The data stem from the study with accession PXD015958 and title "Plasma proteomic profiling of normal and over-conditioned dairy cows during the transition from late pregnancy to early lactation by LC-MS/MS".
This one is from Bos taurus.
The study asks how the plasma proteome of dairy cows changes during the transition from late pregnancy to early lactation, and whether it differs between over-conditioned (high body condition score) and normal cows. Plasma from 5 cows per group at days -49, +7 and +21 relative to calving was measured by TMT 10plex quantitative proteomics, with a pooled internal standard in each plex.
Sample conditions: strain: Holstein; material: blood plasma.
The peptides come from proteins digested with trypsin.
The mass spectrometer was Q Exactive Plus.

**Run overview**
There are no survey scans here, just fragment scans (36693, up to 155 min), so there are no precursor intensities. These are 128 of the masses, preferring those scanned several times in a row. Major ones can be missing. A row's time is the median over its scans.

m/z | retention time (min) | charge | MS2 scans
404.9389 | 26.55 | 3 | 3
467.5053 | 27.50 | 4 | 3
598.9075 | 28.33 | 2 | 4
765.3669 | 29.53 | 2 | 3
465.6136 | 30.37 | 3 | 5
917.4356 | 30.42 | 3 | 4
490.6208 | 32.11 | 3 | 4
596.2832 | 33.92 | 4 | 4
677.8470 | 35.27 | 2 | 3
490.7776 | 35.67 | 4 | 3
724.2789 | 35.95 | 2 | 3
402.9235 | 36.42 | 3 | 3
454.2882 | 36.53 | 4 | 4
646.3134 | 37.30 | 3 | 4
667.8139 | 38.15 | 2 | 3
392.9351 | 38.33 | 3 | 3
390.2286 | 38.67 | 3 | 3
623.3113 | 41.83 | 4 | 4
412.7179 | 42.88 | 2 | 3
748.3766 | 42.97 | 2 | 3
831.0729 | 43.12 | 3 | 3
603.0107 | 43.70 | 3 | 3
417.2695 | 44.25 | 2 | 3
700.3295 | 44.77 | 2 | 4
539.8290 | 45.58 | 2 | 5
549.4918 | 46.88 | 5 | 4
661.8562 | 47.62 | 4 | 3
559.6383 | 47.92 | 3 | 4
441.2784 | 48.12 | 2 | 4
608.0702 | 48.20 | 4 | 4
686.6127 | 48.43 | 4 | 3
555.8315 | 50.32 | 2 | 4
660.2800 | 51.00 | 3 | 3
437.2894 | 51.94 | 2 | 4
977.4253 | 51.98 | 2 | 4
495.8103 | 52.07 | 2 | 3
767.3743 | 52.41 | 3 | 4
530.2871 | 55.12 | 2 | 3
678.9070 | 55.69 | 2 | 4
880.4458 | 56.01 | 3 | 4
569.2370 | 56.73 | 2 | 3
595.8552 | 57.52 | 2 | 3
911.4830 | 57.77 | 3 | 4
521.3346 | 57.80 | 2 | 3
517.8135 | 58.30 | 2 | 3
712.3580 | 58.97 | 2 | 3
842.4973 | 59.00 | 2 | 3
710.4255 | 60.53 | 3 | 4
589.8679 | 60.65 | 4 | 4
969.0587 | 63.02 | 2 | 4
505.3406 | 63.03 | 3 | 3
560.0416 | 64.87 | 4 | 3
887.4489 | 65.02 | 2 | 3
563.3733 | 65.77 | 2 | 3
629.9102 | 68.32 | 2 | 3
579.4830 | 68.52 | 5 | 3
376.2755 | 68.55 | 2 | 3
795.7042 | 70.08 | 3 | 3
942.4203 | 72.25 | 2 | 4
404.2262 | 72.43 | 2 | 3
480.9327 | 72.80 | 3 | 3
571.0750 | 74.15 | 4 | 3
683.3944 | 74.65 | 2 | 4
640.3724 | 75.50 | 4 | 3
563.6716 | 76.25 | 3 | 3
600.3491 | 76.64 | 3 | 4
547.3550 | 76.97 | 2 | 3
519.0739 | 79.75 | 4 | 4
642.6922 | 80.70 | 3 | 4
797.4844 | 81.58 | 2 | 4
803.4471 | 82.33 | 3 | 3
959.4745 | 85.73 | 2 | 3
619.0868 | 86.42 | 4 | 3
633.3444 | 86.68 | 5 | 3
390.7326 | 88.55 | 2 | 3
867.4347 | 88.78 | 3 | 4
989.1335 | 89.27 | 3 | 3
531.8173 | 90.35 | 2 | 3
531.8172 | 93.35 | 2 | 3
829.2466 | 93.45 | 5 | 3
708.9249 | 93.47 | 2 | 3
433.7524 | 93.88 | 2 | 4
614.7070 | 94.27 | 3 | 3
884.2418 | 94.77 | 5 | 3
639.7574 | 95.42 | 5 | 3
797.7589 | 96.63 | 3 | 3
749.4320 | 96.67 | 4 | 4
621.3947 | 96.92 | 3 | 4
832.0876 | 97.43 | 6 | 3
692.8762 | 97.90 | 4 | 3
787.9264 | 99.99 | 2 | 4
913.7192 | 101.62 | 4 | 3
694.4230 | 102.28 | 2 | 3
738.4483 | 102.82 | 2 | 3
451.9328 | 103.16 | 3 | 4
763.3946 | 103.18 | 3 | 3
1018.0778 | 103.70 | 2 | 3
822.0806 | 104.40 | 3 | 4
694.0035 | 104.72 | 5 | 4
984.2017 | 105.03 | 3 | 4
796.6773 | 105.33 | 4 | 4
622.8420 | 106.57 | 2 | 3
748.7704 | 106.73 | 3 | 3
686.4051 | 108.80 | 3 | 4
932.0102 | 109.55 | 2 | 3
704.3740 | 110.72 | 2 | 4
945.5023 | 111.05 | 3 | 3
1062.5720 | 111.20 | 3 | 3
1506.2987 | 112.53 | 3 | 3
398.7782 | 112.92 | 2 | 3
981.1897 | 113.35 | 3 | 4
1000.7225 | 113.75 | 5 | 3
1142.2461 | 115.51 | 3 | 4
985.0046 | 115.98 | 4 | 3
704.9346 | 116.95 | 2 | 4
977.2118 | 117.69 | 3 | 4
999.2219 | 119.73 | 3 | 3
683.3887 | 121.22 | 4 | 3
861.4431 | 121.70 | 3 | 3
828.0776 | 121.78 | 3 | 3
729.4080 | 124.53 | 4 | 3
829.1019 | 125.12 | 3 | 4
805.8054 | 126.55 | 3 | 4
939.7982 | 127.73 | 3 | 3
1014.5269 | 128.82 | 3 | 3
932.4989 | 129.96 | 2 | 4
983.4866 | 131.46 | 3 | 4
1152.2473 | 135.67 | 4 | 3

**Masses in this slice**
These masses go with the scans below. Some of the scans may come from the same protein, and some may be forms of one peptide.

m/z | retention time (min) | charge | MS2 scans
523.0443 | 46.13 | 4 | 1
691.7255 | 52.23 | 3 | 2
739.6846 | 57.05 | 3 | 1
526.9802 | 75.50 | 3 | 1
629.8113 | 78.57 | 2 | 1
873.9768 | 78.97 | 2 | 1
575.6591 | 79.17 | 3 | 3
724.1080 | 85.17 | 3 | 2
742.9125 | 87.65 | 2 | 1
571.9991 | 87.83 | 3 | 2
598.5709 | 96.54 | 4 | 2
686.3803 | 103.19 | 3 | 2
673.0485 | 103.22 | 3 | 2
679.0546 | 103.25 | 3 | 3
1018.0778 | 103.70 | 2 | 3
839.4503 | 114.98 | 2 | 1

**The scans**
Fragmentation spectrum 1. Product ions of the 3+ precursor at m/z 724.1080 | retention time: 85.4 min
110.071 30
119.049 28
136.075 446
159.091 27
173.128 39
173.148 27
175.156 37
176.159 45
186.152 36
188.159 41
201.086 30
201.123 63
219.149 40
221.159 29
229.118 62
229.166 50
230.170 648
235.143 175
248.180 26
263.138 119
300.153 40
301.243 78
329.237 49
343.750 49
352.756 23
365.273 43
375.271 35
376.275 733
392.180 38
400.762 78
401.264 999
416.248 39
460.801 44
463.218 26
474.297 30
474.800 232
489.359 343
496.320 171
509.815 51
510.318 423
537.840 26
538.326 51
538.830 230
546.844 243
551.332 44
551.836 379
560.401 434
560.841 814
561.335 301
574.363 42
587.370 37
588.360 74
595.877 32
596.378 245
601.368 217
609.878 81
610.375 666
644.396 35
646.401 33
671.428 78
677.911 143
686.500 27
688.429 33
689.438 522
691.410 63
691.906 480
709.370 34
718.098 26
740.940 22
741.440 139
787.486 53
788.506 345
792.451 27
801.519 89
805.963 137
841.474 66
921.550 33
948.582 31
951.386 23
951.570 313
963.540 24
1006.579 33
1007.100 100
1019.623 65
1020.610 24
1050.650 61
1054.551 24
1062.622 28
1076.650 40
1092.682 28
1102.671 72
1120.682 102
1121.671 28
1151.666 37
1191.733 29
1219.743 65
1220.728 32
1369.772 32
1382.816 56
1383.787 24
Best match: [TMT6plex]-VK[TMT6plex]DFATVYVEAIK[TMT6plex] (prob. 99%)
Source protein: Apolipoprotein A-I (APOA1, P15497)
Fragment ions: imm Y = 136.075, int. TV-28 = 173.128, int. EA = 201.086, int. TV = 201.123, int. VE = 229.118, cleaved tag = 230.170, int. VY-28 = 235.143, int. VY = 263.138, int. VEA = 300.153, a1 = 301.243, b1 = 329.237, b2^2 = 343.750, y1 = 376.275, int. YVE = 392.180, b3^2 = 401.264, int. YVEA = 463.218, b4^2 = 474.800, y2 = 489.359, b5^2 = 510.318, b6-18^2 = 551.836, y3 = 560.401, b6^2 = 560.841, b7-18^2 = 601.368, b7^2 = 610.375, y4-18 = 671.428, b2 = 686.500, y4 = 689.438, b8^2 = 691.906, prec-18^3 = 718.098, b9^2 = 741.440, y5 = 788.506, b3 = 801.519, b10^2 = 805.963, b11^2 = 841.474, y12^2 = 921.550, b4 = 948.582, y6 = 951.570, b5 = 1019.623, y7 = 1050.650, a6 = 1092.682, b6-18 = 1102.671, b6 = 1120.682, b7 = 1219.743, y10 = 1369.772, b8 = 1382.816

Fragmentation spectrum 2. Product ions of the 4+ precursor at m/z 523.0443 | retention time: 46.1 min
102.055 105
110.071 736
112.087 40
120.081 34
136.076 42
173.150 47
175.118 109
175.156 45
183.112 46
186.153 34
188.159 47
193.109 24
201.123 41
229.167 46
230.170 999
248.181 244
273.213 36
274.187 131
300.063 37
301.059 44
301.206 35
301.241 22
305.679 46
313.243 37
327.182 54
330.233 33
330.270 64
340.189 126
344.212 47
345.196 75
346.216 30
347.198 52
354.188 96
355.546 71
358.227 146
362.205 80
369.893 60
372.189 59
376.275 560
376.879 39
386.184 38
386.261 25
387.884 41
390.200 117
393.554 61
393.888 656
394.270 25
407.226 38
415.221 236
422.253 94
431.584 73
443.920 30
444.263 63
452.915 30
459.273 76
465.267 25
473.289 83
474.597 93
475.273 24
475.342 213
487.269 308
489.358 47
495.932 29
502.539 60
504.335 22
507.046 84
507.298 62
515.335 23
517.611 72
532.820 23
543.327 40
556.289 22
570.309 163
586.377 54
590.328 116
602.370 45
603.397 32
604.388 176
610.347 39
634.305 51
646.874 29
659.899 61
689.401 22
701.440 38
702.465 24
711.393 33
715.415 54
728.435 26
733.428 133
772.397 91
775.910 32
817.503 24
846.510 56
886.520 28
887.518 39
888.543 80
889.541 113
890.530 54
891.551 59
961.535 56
Best match: [TMT6plex]-QEM[Oxidation]HK[TMT6plex]DLEEVK[TMT6plex] (prob. 99%)
Source protein: Apolipoprotein A-I (APOA1, P15497)
Fragment ions: imm E = 102.055, imm H = 110.071, cleaved tag = 230.170, a1 = 330.233, b1 = 358.227, y1 = 376.275, b5^3 = 376.879, b4^2 = 386.184, b6^3 = 415.221, b7^3 = 452.915, a2 = 459.273, y2 = 475.342, b2 = 487.269, b8^3 = 495.932, prec-64^4 = 507.046, prec-64^4+i = 507.298, b3-64 = 570.309, y3-18 = 586.377, y3 = 604.388, int. HK[TMT6plex]D = 610.347, b3 = 634.305, y7^2 = 659.899, y4-18 = 715.415, y8^2 = 728.435, y4 = 733.428, y5 = 846.510, y6 = 961.535

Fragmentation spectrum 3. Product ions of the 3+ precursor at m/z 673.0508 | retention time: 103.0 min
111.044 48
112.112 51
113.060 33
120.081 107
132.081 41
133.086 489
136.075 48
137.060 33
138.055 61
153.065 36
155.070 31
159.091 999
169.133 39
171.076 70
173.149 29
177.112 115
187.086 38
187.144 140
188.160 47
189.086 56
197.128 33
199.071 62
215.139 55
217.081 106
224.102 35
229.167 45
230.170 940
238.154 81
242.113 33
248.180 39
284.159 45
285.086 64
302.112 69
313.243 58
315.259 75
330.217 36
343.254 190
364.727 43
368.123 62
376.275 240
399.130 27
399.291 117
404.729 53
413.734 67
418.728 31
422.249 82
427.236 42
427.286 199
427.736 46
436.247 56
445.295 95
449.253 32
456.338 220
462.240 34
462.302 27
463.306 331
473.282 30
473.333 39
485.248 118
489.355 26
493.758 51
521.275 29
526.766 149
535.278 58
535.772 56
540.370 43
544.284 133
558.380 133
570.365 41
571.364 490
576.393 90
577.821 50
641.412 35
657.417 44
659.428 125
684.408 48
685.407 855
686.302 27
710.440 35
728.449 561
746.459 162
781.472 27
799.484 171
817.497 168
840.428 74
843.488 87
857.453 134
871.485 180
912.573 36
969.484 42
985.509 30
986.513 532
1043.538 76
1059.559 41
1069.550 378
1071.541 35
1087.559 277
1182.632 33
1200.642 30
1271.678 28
Best match: [TMT6plex]-LLDNWDTLASTLS[Dehydrated]K[TMT6plex] (prob. 50%); alternatively [TMT6plex]-LLDNWDTLAST[Dehydrated]LSK[TMT6plex] (prob. 35%)
Source protein: Apolipoprotein A-I (APOA1, P15497)
Fragment ions (best match): imm W = 159.091, int. ST-18 = 171.076, int. TL-28 = 187.144, int. ST = 189.086, int. TL-18 = 197.128, int. DT-18 = 199.071, int. TL = 215.139, int. DT = 217.081, cleaved tag = 230.170, int. TLS[Dehydrated] = 284.159, int. WD = 302.112, a1 = 315.259, y4^2 = 330.217, b1 = 343.254, y5-18^2 = 364.727, y1 = 376.275, y2-18 = 427.286, y2 = 445.295, b2 = 456.338, y12^3 = 521.275, y3-18 = 540.370, y3 = 558.380, b3 = 571.364, y4-18 = 641.412, y4 = 659.428, b4 = 685.407, y5-18 = 728.449, y5 = 746.459, y6-18 = 799.484, y6 = 817.497, a5 = 843.488, b5 = 871.485, y7-18 = 912.573, b6-17 = 969.484, b6 = 986.513, a7 = 1059.559, b7-18 = 1069.550, b7 = 1087.559, b8-18 = 1182.632, b8 = 1200.642, b9 = 1271.678

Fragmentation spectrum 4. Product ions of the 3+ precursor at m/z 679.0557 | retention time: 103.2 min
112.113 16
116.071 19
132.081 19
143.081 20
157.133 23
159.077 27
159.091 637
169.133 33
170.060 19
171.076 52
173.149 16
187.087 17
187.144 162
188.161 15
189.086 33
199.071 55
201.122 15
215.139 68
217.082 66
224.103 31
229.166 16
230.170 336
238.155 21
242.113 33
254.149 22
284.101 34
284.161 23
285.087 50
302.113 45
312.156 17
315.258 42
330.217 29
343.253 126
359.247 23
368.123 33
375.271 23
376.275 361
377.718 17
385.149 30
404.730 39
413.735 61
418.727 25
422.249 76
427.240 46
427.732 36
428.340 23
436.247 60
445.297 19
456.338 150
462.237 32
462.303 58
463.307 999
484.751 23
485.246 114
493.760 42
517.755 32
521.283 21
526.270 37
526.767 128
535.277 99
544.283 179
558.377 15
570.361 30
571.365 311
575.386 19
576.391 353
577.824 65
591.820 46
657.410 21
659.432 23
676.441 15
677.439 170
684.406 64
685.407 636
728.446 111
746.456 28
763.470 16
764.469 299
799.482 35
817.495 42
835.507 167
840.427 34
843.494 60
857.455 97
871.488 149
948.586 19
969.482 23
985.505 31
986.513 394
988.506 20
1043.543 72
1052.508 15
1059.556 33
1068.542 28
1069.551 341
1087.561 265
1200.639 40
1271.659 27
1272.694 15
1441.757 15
Best match: [TMT6plex]-LLDNWDTLASTLSK[TMT6plex] (prob. 99%)
Source protein: Apolipoprotein A-I (APOA1, P15497)
Fragment ions: int. AS = 159.077, imm W = 159.091, int. ST-18 = 171.076, int. TL-28 = 187.144, int. ST = 189.086, int. DT-18 = 199.071, int. LS = 201.122, int. TL = 215.139, int. DT = 217.082, cleaved tag = 230.170, int. WD = 302.113, a1 = 315.258, y4-18^2 = 330.217, b1 = 343.253, y1-17 = 359.247, y1 = 376.275, a2 = 428.340, y2-18 = 445.297, b2 = 456.338, y2 = 463.307, y3-18 = 558.377, b3 = 571.365, y3 = 576.391, a4 = 657.410, y4-18 = 659.432, y4 = 677.439, b4 = 685.407, y5-18 = 746.456, y5 = 764.469, y6-18 = 817.495, y6 = 835.507, a5 = 843.494, b5 = 871.488, y7 = 948.586, b6-17 = 969.482, b6 = 986.513, b7-18 = 1069.551, b7 = 1087.561, b8 = 1200.639, b11-18 = 1441.757

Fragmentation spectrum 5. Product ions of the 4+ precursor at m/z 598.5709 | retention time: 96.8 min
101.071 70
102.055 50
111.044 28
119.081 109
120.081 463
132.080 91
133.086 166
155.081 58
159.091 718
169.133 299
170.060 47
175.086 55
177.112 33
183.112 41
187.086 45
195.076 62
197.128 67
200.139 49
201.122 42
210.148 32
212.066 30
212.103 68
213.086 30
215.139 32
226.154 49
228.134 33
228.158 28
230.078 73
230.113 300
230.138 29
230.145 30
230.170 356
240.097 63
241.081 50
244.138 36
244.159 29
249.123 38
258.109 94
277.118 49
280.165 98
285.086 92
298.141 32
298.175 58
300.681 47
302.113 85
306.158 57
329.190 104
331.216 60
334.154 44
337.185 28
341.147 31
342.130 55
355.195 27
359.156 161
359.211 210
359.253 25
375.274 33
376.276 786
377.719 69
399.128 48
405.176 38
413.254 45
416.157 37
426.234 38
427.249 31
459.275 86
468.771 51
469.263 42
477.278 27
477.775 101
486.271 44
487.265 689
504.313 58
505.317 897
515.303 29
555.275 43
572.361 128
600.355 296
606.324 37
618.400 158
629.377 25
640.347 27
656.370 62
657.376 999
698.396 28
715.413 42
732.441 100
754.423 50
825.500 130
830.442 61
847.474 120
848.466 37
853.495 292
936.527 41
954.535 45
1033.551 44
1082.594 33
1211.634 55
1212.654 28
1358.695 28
Best match: [TMT6plex]-EQLGPVTQEFWDNLEK[TMT6plex] (prob. 99%)
Source protein: Apolipoprotein A-I (APOA1, P15497)
Fragment ions: imm Q = 101.071, imm E = 102.055, imm F = 120.081, int. GP = 155.081, imm W = 159.091, int. PV-28 = 169.133, int. VT-18 = 183.112, int. PV = 197.128, int. NL-28 = 200.139, int. VT = 201.122, int. TQ-18 = 212.103, int. NL = 228.134, int. DN = 230.078, int. TQ = 230.113, cleaved tag = 230.170, int. QE-18 = 240.097, y2-18^2 = 244.159, int. EF-28 = 249.123, int. QE = 258.109, int. EF = 277.118, int. PVT-18 = 280.165, int. PVT = 298.175, int. WD = 302.113, int. FW-28 = 306.158, a1 = 331.216, int. FW = 334.154, int. TQE-18 = 341.147, int. GPVT = 355.195, int. TQE = 359.156, b1 = 359.211, y1-17 = 359.253, y1 = 376.276, int. QEF = 405.176, int. WDN = 416.157, int. PVTQ = 426.234, a2 = 459.275, b2-18 = 469.263, b2 = 487.265, y2 = 505.317, int. PVTQE = 555.275, a3 = 572.361, b3 = 600.355, y3 = 618.400, a4 = 629.377, b4-17 = 640.347, b4 = 657.376, y4-17 = 715.413, y4 = 732.441, b5 = 754.423, a6 = 825.500, y5-17 = 830.442, y5 = 847.474, b6 = 853.495, b7-18 = 936.527, b7 = 954.535, y6 = 1033.551, b8 = 1082.594, b9 = 1211.634, b10 = 1358.695

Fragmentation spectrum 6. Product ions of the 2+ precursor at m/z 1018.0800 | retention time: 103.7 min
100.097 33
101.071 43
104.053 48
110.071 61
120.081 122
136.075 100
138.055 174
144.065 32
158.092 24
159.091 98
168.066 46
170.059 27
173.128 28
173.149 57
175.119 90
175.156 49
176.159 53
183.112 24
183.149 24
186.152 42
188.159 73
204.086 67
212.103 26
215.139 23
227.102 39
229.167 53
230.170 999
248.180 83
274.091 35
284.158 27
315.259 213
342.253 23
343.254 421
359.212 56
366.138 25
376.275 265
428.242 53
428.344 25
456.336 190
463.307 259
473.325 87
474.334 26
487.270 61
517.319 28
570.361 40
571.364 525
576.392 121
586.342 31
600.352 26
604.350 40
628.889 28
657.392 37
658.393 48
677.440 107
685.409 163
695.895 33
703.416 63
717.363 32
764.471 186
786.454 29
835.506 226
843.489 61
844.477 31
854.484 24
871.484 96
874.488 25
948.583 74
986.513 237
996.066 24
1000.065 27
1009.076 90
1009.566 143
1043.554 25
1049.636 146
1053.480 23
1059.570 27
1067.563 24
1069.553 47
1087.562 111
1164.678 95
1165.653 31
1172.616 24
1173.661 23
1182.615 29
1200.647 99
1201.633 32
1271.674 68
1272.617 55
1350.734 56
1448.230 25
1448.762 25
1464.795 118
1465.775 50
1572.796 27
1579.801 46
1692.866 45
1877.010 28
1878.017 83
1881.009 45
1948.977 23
Same neutral mass as scan 4, in a different charge state and at about the same time. Shared peaks include scan 4's b8, y1, y2, y3, y4, y5, y6 and y7.
Best match: [TMT6plex]-LLDNWDTLASTLSK[TMT6plex] (prob. 99%)
Source protein: Apolipoprotein A-I (APOA1, P15497)
Fragment ions: imm W = 159.091, int. TL = 215.139, cleaved tag = 230.170, a1 = 315.259, b1 = 343.254, y1 = 376.275, a2 = 428.344, b2 = 456.336, y2 = 463.307, b3 = 571.364, y3 = 576.392, y4 = 677.440, b4 = 685.409, y5 = 764.471, y6 = 835.506, a5 = 843.489, b5 = 871.484, y7 = 948.583, b6 = 986.513, prec-18^2 = 1009.076, prec-17^2 = 1009.566, y8 = 1049.636, a7 = 1059.570, b7-18 = 1069.553, b7 = 1087.562, y9 = 1164.678, b8 = 1200.647, b9 = 1271.674, y10 = 1350.734, y11 = 1464.795, y12 = 1579.801

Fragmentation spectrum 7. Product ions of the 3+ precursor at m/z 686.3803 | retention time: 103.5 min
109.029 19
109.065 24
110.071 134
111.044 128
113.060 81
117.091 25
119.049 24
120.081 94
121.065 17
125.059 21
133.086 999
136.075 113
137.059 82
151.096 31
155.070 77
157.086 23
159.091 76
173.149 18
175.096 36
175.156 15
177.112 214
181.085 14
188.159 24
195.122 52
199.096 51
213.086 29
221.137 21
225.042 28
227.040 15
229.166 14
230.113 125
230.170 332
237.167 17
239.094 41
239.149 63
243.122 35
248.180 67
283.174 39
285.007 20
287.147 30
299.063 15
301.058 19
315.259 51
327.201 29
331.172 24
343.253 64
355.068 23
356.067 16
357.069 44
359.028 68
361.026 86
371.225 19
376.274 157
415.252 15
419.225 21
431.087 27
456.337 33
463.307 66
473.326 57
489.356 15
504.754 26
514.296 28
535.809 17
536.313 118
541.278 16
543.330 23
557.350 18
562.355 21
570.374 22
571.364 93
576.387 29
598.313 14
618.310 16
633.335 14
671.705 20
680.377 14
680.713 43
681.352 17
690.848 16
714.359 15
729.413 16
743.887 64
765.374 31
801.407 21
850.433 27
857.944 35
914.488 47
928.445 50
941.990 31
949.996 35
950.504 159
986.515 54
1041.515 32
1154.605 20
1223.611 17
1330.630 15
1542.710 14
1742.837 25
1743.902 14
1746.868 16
Best match: no peptide assigned

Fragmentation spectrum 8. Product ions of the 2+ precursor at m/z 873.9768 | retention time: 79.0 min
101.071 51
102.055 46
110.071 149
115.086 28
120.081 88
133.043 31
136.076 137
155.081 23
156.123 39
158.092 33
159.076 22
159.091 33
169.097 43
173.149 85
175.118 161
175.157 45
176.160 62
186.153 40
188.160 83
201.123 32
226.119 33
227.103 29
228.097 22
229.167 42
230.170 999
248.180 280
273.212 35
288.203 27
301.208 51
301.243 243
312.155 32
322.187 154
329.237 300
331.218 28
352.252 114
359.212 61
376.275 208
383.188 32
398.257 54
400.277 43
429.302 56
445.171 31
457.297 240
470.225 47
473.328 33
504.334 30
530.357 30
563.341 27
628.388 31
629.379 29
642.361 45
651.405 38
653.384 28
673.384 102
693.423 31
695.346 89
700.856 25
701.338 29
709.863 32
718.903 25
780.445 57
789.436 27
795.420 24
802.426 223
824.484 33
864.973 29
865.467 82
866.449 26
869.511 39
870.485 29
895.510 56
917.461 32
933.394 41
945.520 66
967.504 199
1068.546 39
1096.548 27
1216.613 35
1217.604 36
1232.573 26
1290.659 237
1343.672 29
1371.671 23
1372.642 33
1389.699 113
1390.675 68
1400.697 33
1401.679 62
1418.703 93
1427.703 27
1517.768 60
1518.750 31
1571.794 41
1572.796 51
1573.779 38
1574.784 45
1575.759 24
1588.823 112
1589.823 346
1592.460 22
Best match: [TMT6plex]-VQPYLDEFQK[TMT6plex] + a sodium ion in place of a proton (+21.982 Da) (site open) (prob. 90%)
Source protein: Apolipoprotein A-I (APOA1, P15497)
Fragment ions: imm Q = 101.071, imm F = 120.081, imm Y = 136.076, cleaved tag = 230.170, a1 = 301.243, b1 = 329.237, y1 = 376.275, a2 = 429.302, b2 = 457.297, y2 = 504.334, y3 = 651.405, y9-18^2 = 700.856, y9-17^2 = 701.338, y9^2 = 709.863, y4 = 802.426, prec-18^2 = 864.973, prec-17^2 = 865.467, y5 = 917.461, b6 = 945.520, a7 = 1068.546, b7 = 1096.548, y8 = 1290.659, a9 = 1343.672, b9 = 1371.671, y9-18 = 1400.697, y9-17 = 1401.679, y9 = 1418.703

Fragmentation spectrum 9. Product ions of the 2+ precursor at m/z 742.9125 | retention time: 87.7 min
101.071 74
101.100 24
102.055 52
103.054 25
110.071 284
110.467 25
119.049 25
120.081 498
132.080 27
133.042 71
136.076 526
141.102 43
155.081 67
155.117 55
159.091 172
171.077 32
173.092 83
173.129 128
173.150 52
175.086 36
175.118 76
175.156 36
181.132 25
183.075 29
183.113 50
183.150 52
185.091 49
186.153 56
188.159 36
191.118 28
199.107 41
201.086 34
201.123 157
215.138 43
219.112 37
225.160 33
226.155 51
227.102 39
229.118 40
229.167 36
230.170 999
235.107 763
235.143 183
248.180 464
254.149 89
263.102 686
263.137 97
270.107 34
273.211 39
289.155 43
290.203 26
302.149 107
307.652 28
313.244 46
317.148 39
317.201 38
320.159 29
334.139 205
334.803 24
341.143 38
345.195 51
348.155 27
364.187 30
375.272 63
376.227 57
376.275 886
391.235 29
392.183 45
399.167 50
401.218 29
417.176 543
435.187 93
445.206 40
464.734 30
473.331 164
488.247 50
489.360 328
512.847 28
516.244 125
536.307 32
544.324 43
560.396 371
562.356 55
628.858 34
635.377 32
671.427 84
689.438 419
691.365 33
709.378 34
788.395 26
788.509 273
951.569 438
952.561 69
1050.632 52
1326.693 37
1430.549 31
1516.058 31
Against scan 1, this peptide measures about 685.49 Da lighter. Recurring here: that scan's y1, y2, y3, y4, y5, y6 and y7. Moved by the same mass: that scan's b5 to 334.139 (b3 here), b6 to 435.187 (b4 here).
Best match: DFATVYVEAIK[TMT6plex] (prob. 99%)
Source protein: Apolipoprotein A-I (APOA1, P15497)
Fragment ions: imm E = 102.055, imm F = 120.081, imm Y = 136.076, int. AT-18 = 155.081, int. AT = 173.092, int. TV-28 = 173.129, int. EA-18 = 183.075, int. TV-18 = 183.113, int. FA-28 = 191.118, int. EA = 201.086, int. TV = 201.123, int. FA = 219.112, int. VE = 229.118, cleaved tag = 230.170, a2 = 235.107, int. VY-28 = 235.143, b2 = 263.102, int. VY = 263.137, int. FAT-18 = 302.149, int. FAT = 320.159, b3 = 334.139, int. TVY = 364.187, y1 = 376.275, int. YVE = 392.183, b4-18 = 417.176, b4 = 435.187, y2 = 489.360, b5-18 = 516.244, y3 = 560.396, y4-18 = 671.427, y4 = 689.438, y5 = 788.509, y6 = 951.569, y7 = 1050.632

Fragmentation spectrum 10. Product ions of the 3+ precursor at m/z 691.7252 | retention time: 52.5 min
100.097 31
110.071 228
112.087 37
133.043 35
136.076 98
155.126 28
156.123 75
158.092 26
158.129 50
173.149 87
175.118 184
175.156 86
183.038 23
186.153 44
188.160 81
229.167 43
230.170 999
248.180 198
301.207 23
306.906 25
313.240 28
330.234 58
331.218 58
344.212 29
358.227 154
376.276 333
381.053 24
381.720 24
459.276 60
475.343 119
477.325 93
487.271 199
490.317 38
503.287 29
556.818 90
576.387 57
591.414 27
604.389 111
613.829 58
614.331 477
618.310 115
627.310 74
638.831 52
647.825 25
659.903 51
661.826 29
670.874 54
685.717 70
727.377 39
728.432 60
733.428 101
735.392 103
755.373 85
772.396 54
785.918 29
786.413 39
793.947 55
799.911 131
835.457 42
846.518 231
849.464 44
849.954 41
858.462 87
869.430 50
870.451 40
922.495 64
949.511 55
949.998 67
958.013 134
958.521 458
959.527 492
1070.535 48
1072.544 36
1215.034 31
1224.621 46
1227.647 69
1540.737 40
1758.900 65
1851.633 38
Compared with scan 2, this peptide measures about 15.99 Da lighter. Recurring here: scan 2's b2, y1, y2, y3, y4, y5, y7^2 and y8^2. Moved by the same mass: that scan's b3 to 618.310.
Best match: [TMT6plex]-QEMHK[TMT6plex]DLEEVK[TMT6plex] (prob. 99%)
Source protein: Apolipoprotein A-I (APOA1, P15497)
Fragment ions: imm H = 110.071, cleaved tag = 230.170, a1 = 330.234, b1 = 358.227, y1 = 376.276, a2 = 459.276, y2 = 475.343, b2 = 487.271, b5^2 = 556.818, y3 = 604.389, b6^2 = 614.331, b3 = 618.310, y7^2 = 659.903, b7^2 = 670.874, prec-18^3 = 685.717, a4 = 727.377, y8^2 = 728.432, y4 = 733.428, b8^2 = 735.392, b4 = 755.373, y9^2 = 793.947, b9^2 = 799.911, y5 = 846.518, y10-17^2 = 849.954, y10^2 = 858.462, b6 = 1227.647

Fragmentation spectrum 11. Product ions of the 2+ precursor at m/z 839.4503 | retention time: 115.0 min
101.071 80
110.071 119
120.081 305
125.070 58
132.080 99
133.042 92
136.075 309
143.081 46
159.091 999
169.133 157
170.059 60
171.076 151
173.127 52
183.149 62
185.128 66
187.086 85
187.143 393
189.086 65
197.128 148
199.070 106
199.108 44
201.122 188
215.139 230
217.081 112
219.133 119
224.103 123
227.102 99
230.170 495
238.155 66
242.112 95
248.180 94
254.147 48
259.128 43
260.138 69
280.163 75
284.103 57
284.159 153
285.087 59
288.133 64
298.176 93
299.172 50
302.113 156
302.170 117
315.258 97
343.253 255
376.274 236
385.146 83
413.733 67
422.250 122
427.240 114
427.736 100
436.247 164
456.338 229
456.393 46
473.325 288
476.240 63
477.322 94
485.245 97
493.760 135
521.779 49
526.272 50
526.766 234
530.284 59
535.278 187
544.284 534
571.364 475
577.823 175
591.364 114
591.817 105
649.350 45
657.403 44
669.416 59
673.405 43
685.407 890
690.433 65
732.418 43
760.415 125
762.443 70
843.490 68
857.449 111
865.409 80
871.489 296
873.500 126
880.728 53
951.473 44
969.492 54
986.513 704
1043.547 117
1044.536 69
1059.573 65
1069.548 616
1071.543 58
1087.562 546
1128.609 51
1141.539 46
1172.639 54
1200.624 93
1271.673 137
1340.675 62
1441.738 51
Against scan 4, the neutral mass is about 357.26 Da lighter. Shared peaks include that scan's b1, b2, b3, b4, b5, b6 and b7. Moved by the same mass: scan 4's y3 to 219.133 (y2 here).
Best match: [TMT6plex]-LLDNWDTLASTLS (prob. 99%)
Source protein: Apolipoprotein A-I (APOA1, P15497)
Fragment ions: imm W = 159.091, y2-18 = 201.122, y2 = 219.133, cleaved tag = 230.170, y3-18 = 302.170, a1 = 315.258, b1 = 343.253, b2 = 456.338, b3 = 571.364, b4 = 685.407, a5 = 843.490, b5 = 871.489, b6-17 = 969.492, b6 = 986.513, b7-18 = 1069.548, b7 = 1087.562, b9 = 1271.673, b11-18 = 1441.738

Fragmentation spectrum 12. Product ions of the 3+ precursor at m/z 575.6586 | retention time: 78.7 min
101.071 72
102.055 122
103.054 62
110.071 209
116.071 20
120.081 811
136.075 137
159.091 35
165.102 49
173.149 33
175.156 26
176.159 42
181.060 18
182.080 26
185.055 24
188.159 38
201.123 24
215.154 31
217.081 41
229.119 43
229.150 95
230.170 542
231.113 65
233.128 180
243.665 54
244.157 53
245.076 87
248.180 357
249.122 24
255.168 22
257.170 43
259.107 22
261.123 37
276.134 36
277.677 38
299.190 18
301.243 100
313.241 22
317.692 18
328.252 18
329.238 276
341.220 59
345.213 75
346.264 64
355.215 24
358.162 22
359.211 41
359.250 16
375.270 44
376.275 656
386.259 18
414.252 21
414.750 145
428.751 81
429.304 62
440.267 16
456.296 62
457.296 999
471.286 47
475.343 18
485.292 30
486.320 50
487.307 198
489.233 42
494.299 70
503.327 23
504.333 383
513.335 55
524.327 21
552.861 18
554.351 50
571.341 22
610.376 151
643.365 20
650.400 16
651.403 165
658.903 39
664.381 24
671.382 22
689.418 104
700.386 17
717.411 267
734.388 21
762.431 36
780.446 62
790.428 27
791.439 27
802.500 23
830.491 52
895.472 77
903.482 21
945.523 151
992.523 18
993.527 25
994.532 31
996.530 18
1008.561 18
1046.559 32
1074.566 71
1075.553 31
Compared with scan 8, this peptide measures about 21.99 Da lighter. Recurring here: that scan's b1, b2, b6, y1, y2 and y3. Moved by the same mass: that scan's b7 to 1074.566, y4 to 780.446, y5 to 895.472.
Best match: [TMT6plex]-VQPYLDEFQK[TMT6plex] (prob. 99%)
Source protein: Apolipoprotein A-I (APOA1, P15497)
Fragment ions: imm Q = 101.071, imm E = 102.055, imm F = 120.081, imm Y = 136.075, int. LD-28 = 201.123, int. DE-28 = 217.081, int. LD = 229.119, cleaved tag = 230.170, int. PY-28 = 233.128, y2-17^2 = 244.157, int. DE = 245.076, int. PY = 261.123, int. FQ = 276.134, a1 = 301.243, y3-17^2 = 317.692, b1 = 329.238, int. LDE = 358.162, y1-17 = 359.250, y1 = 376.275, a2 = 429.304, b2-17 = 440.267, b2 = 457.296, y2-18 = 486.320, y2-17 = 487.307, int. PYLD = 489.233, y2 = 504.333, b3 = 554.351, y3 = 651.403, a4 = 689.418, b4-17 = 700.386, b4 = 717.411, y4-18 = 762.431, y4 = 780.446, a5 = 802.500, b5 = 830.491, y5 = 895.472, b6 = 945.523, y6 = 1008.561, b7 = 1074.566

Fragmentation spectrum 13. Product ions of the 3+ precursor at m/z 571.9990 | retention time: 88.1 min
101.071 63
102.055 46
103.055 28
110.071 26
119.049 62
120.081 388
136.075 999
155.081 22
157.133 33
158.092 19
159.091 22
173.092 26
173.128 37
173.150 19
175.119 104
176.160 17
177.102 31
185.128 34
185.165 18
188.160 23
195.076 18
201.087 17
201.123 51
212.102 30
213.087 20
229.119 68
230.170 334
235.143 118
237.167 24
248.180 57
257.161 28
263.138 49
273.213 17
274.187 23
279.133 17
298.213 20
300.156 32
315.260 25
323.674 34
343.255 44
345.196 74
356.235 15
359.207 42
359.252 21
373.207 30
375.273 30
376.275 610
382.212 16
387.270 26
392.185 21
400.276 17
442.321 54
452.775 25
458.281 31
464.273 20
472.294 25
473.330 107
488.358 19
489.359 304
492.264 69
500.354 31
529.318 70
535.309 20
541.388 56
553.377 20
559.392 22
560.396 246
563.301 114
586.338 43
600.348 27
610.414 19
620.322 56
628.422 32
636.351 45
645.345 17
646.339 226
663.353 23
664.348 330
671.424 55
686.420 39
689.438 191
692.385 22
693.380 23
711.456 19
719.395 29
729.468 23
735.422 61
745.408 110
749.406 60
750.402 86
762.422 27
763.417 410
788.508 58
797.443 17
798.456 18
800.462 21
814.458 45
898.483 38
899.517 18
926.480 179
Compared with scan 9, the neutral mass is about 229.16 Da heavier. The peaks in common include scan 9's y1, y2, y3, y4 and y5. Shifted by that mass: scan 9's b2 to 492.264, b3 to 563.301, b4 to 664.348.
Best match: [TMT6plex]-DFATVYVEAIK[TMT6plex] (prob. 99%)
Source protein: Apolipoprotein A-I (APOA1, P15497)
Fragment ions: imm E = 102.055, imm F = 120.081, imm Y = 136.075, int. AT-18 = 155.081, int. AI-28 = 157.133, int. AT = 173.092, int. TV-28 = 173.128, int. AI = 185.128, int. EA = 201.087, int. TV = 201.123, int. VE = 229.119, cleaved tag = 230.170, int. VY-28 = 235.143, int. VY = 263.138, int. VEA = 300.156, b1 = 345.196, y1-17 = 359.252, y1 = 376.275, a2 = 464.273, y2 = 489.359, b2 = 492.264, a3 = 535.309, y3 = 560.396, b3 = 563.301, a4 = 636.351, b4-18 = 646.339, b4 = 664.348, y4-18 = 671.424, y4 = 689.438, a5 = 735.422, b5-18 = 745.408, b5 = 763.417, y5 = 788.508, a6 = 898.483, b6 = 926.480

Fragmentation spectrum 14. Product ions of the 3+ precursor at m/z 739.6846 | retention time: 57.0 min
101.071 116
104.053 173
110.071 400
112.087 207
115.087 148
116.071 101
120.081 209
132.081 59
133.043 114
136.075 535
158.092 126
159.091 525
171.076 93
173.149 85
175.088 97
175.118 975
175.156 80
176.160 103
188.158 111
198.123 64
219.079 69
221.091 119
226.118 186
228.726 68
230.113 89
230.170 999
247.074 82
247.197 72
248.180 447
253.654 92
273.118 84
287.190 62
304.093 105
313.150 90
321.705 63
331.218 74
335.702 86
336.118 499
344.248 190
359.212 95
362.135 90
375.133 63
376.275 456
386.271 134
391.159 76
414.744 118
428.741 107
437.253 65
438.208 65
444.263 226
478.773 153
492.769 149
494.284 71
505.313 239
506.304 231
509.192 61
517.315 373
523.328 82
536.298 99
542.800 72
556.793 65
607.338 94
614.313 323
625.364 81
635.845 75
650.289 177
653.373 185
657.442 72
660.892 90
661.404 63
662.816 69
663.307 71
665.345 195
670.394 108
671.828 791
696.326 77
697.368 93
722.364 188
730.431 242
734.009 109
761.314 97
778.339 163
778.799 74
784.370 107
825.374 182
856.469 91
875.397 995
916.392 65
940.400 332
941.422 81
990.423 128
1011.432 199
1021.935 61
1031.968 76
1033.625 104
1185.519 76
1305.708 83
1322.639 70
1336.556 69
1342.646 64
Best match: [TMT6plex]-RHFWQQDDPQSSWDR (prob. 99%)
Source protein: Apolipoprotein A-I (APOA1, P15497)
Fragment ions: imm Q = 101.071, imm H = 110.071, imm R-17 = 112.087, imm F = 120.081, y1-17 = 158.092, imm W = 159.091, y1 = 175.118, int. PQ-28 = 198.123, int. PQ = 226.118, cleaved tag = 230.170, b2-17^2 = 253.654, y2-17 = 273.118, int. PQS = 313.150, b3^2 = 335.702, b1 = 386.271, b4^2 = 428.741, y7^2 = 438.208, b5^2 = 492.769, b2-18 = 505.313, b2-17 = 506.304, b2 = 523.328, b6^2 = 556.793, b7^2 = 614.313, y5 = 650.289, b3-17 = 653.373, b8-18^2 = 662.816, b8-17^2 = 663.307, b3 = 670.394, b8^2 = 671.828, prec-17^3 = 734.009, y6-17 = 761.314, y6 = 778.339, b10^2 = 784.370, b4 = 856.469, y7 = 875.397, y14^2 = 916.392, y8 = 990.423, b8 = 1342.646

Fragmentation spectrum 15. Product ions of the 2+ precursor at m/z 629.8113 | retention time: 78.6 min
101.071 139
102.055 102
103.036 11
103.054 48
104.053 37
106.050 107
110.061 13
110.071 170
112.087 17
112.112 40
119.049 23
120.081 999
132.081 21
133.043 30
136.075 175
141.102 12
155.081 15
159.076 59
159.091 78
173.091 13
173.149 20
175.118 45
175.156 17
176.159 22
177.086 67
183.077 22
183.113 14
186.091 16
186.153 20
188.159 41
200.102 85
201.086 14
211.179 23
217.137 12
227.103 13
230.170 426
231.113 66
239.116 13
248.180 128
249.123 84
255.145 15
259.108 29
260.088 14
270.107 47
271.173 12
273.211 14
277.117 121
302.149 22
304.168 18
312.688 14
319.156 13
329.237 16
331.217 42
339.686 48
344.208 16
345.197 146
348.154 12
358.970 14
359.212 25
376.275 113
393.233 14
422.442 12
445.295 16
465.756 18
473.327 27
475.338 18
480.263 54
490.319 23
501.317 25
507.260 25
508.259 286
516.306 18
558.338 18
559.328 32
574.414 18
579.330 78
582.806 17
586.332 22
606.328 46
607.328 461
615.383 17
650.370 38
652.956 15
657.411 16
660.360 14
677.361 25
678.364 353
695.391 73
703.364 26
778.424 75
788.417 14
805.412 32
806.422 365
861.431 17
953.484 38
Best match: [TMT6plex]-DYVAQFEAS (prob. 99%)
Source protein: Apolipoprotein A-I (APOA1, P15497)
Fragment ions: imm Q = 101.071, imm E = 102.055, y1 = 106.050, imm F = 120.081, imm Y = 136.075, y2-18 = 159.076, int. EA-28 = 173.091, y2 = 177.086, int. EA-18 = 183.077, int. AQ = 200.102, int. EA = 201.086, cleaved tag = 230.170, int. FE-28 = 249.123, int. FE-18 = 259.108, int. FE = 277.117, b1 = 345.197, int. FEA = 348.154, a2 = 480.263, b2 = 508.259, a3 = 579.330, b3 = 607.328, a4 = 650.370, b4-18 = 660.360, b4 = 678.364, a5 = 778.424, b5-18 = 788.417, b5 = 806.422, b6 = 953.484

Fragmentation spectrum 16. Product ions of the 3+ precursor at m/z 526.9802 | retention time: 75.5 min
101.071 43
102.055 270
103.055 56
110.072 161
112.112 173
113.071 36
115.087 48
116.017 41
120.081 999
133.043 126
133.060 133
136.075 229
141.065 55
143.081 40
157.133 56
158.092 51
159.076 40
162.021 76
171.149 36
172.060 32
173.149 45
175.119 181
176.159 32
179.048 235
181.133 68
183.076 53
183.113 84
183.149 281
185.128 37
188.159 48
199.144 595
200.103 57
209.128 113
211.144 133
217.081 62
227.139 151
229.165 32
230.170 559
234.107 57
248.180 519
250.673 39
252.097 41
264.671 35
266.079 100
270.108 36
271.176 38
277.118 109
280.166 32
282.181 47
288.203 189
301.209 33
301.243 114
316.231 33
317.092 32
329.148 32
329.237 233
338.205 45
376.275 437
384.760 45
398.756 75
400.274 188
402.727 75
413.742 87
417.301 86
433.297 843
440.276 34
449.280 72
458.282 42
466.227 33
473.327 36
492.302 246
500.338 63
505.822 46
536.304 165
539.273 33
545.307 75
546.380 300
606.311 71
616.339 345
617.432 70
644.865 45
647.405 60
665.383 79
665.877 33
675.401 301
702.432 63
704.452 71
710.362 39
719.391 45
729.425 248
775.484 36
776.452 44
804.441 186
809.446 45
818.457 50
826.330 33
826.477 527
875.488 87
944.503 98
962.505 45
Best match: [TMT6plex]-VAQFEASALGK[TMT6plex] (prob. 99%)
Source protein: Apolipoprotein A-I (APOA1, P15497)
Fragment ions: imm Q = 101.071, imm E = 102.055, imm F = 120.081, cleaved tag = 230.170, a1 = 301.243, b1 = 329.237, y1 = 376.275, b2 = 400.274, y2 = 433.297, a3 = 500.338, y3 = 546.380, a4 = 647.405, b4 = 675.401, y5 = 704.452, y6 = 775.484, a5 = 776.452, b5 = 804.441, b6 = 875.488, b7-18 = 944.503, b7 = 962.505

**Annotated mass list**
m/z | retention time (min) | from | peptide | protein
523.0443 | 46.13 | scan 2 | [TMT6plex]-QEM[Oxidation]HK[TMT6plex]DLEEVK[TMT6plex] | APOA1
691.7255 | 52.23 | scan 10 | [TMT6plex]-QEMHK[TMT6plex]DLEEVK[TMT6plex] | APOA1
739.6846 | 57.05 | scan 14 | [TMT6plex]-RHFWQQDDPQSSWDR | APOA1
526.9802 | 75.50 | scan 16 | [TMT6plex]-VAQFEASALGK[TMT6plex] | APOA1
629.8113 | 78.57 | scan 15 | [TMT6plex]-DYVAQFEAS | APOA1
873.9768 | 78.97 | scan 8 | [TMT6plex]-VQPYLDEFQK[TMT6plex], carrying a sodium ion in place of a proton (+21.982 Da) at an undetermined site | APOA1
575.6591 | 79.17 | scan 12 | [TMT6plex]-VQPYLDEFQK[TMT6plex] | APOA1
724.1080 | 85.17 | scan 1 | [TMT6plex]-VK[TMT6plex]DFATVYVEAIK[TMT6plex] | APOA1
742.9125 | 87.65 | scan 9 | DFATVYVEAIK[TMT6plex] | APOA1
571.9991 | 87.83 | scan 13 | [TMT6plex]-DFATVYVEAIK[TMT6plex] | APOA1
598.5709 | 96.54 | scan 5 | [TMT6plex]-EQLGPVTQEFWDNLEK[TMT6plex] | APOA1
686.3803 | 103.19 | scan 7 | unlabelled | -
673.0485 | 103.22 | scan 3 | [TMT6plex]-LLDNWDTLASTLS[Dehydrated]K[TMT6plex] (site uncertain) | APOA1
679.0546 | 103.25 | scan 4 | [TMT6plex]-LLDNWDTLASTLSK[TMT6plex] | APOA1
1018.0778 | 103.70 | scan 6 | [TMT6plex]-LLDNWDTLASTLSK[TMT6plex] | APOA1
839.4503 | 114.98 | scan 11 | [TMT6plex]-LLDNWDTLASTLS | APOA1

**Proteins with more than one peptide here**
- Scans 1, 2, 3, 4, 5, 6, 8, 9, 10, 11, 12, 13, 14, 15 and 16: 10 peptides of Apolipoprotein A-I (APOA1, P15497). These scans cover residues 19-46, 51-63, 69-82, 85-100, 107-117 and 120-129 of its 265 residues.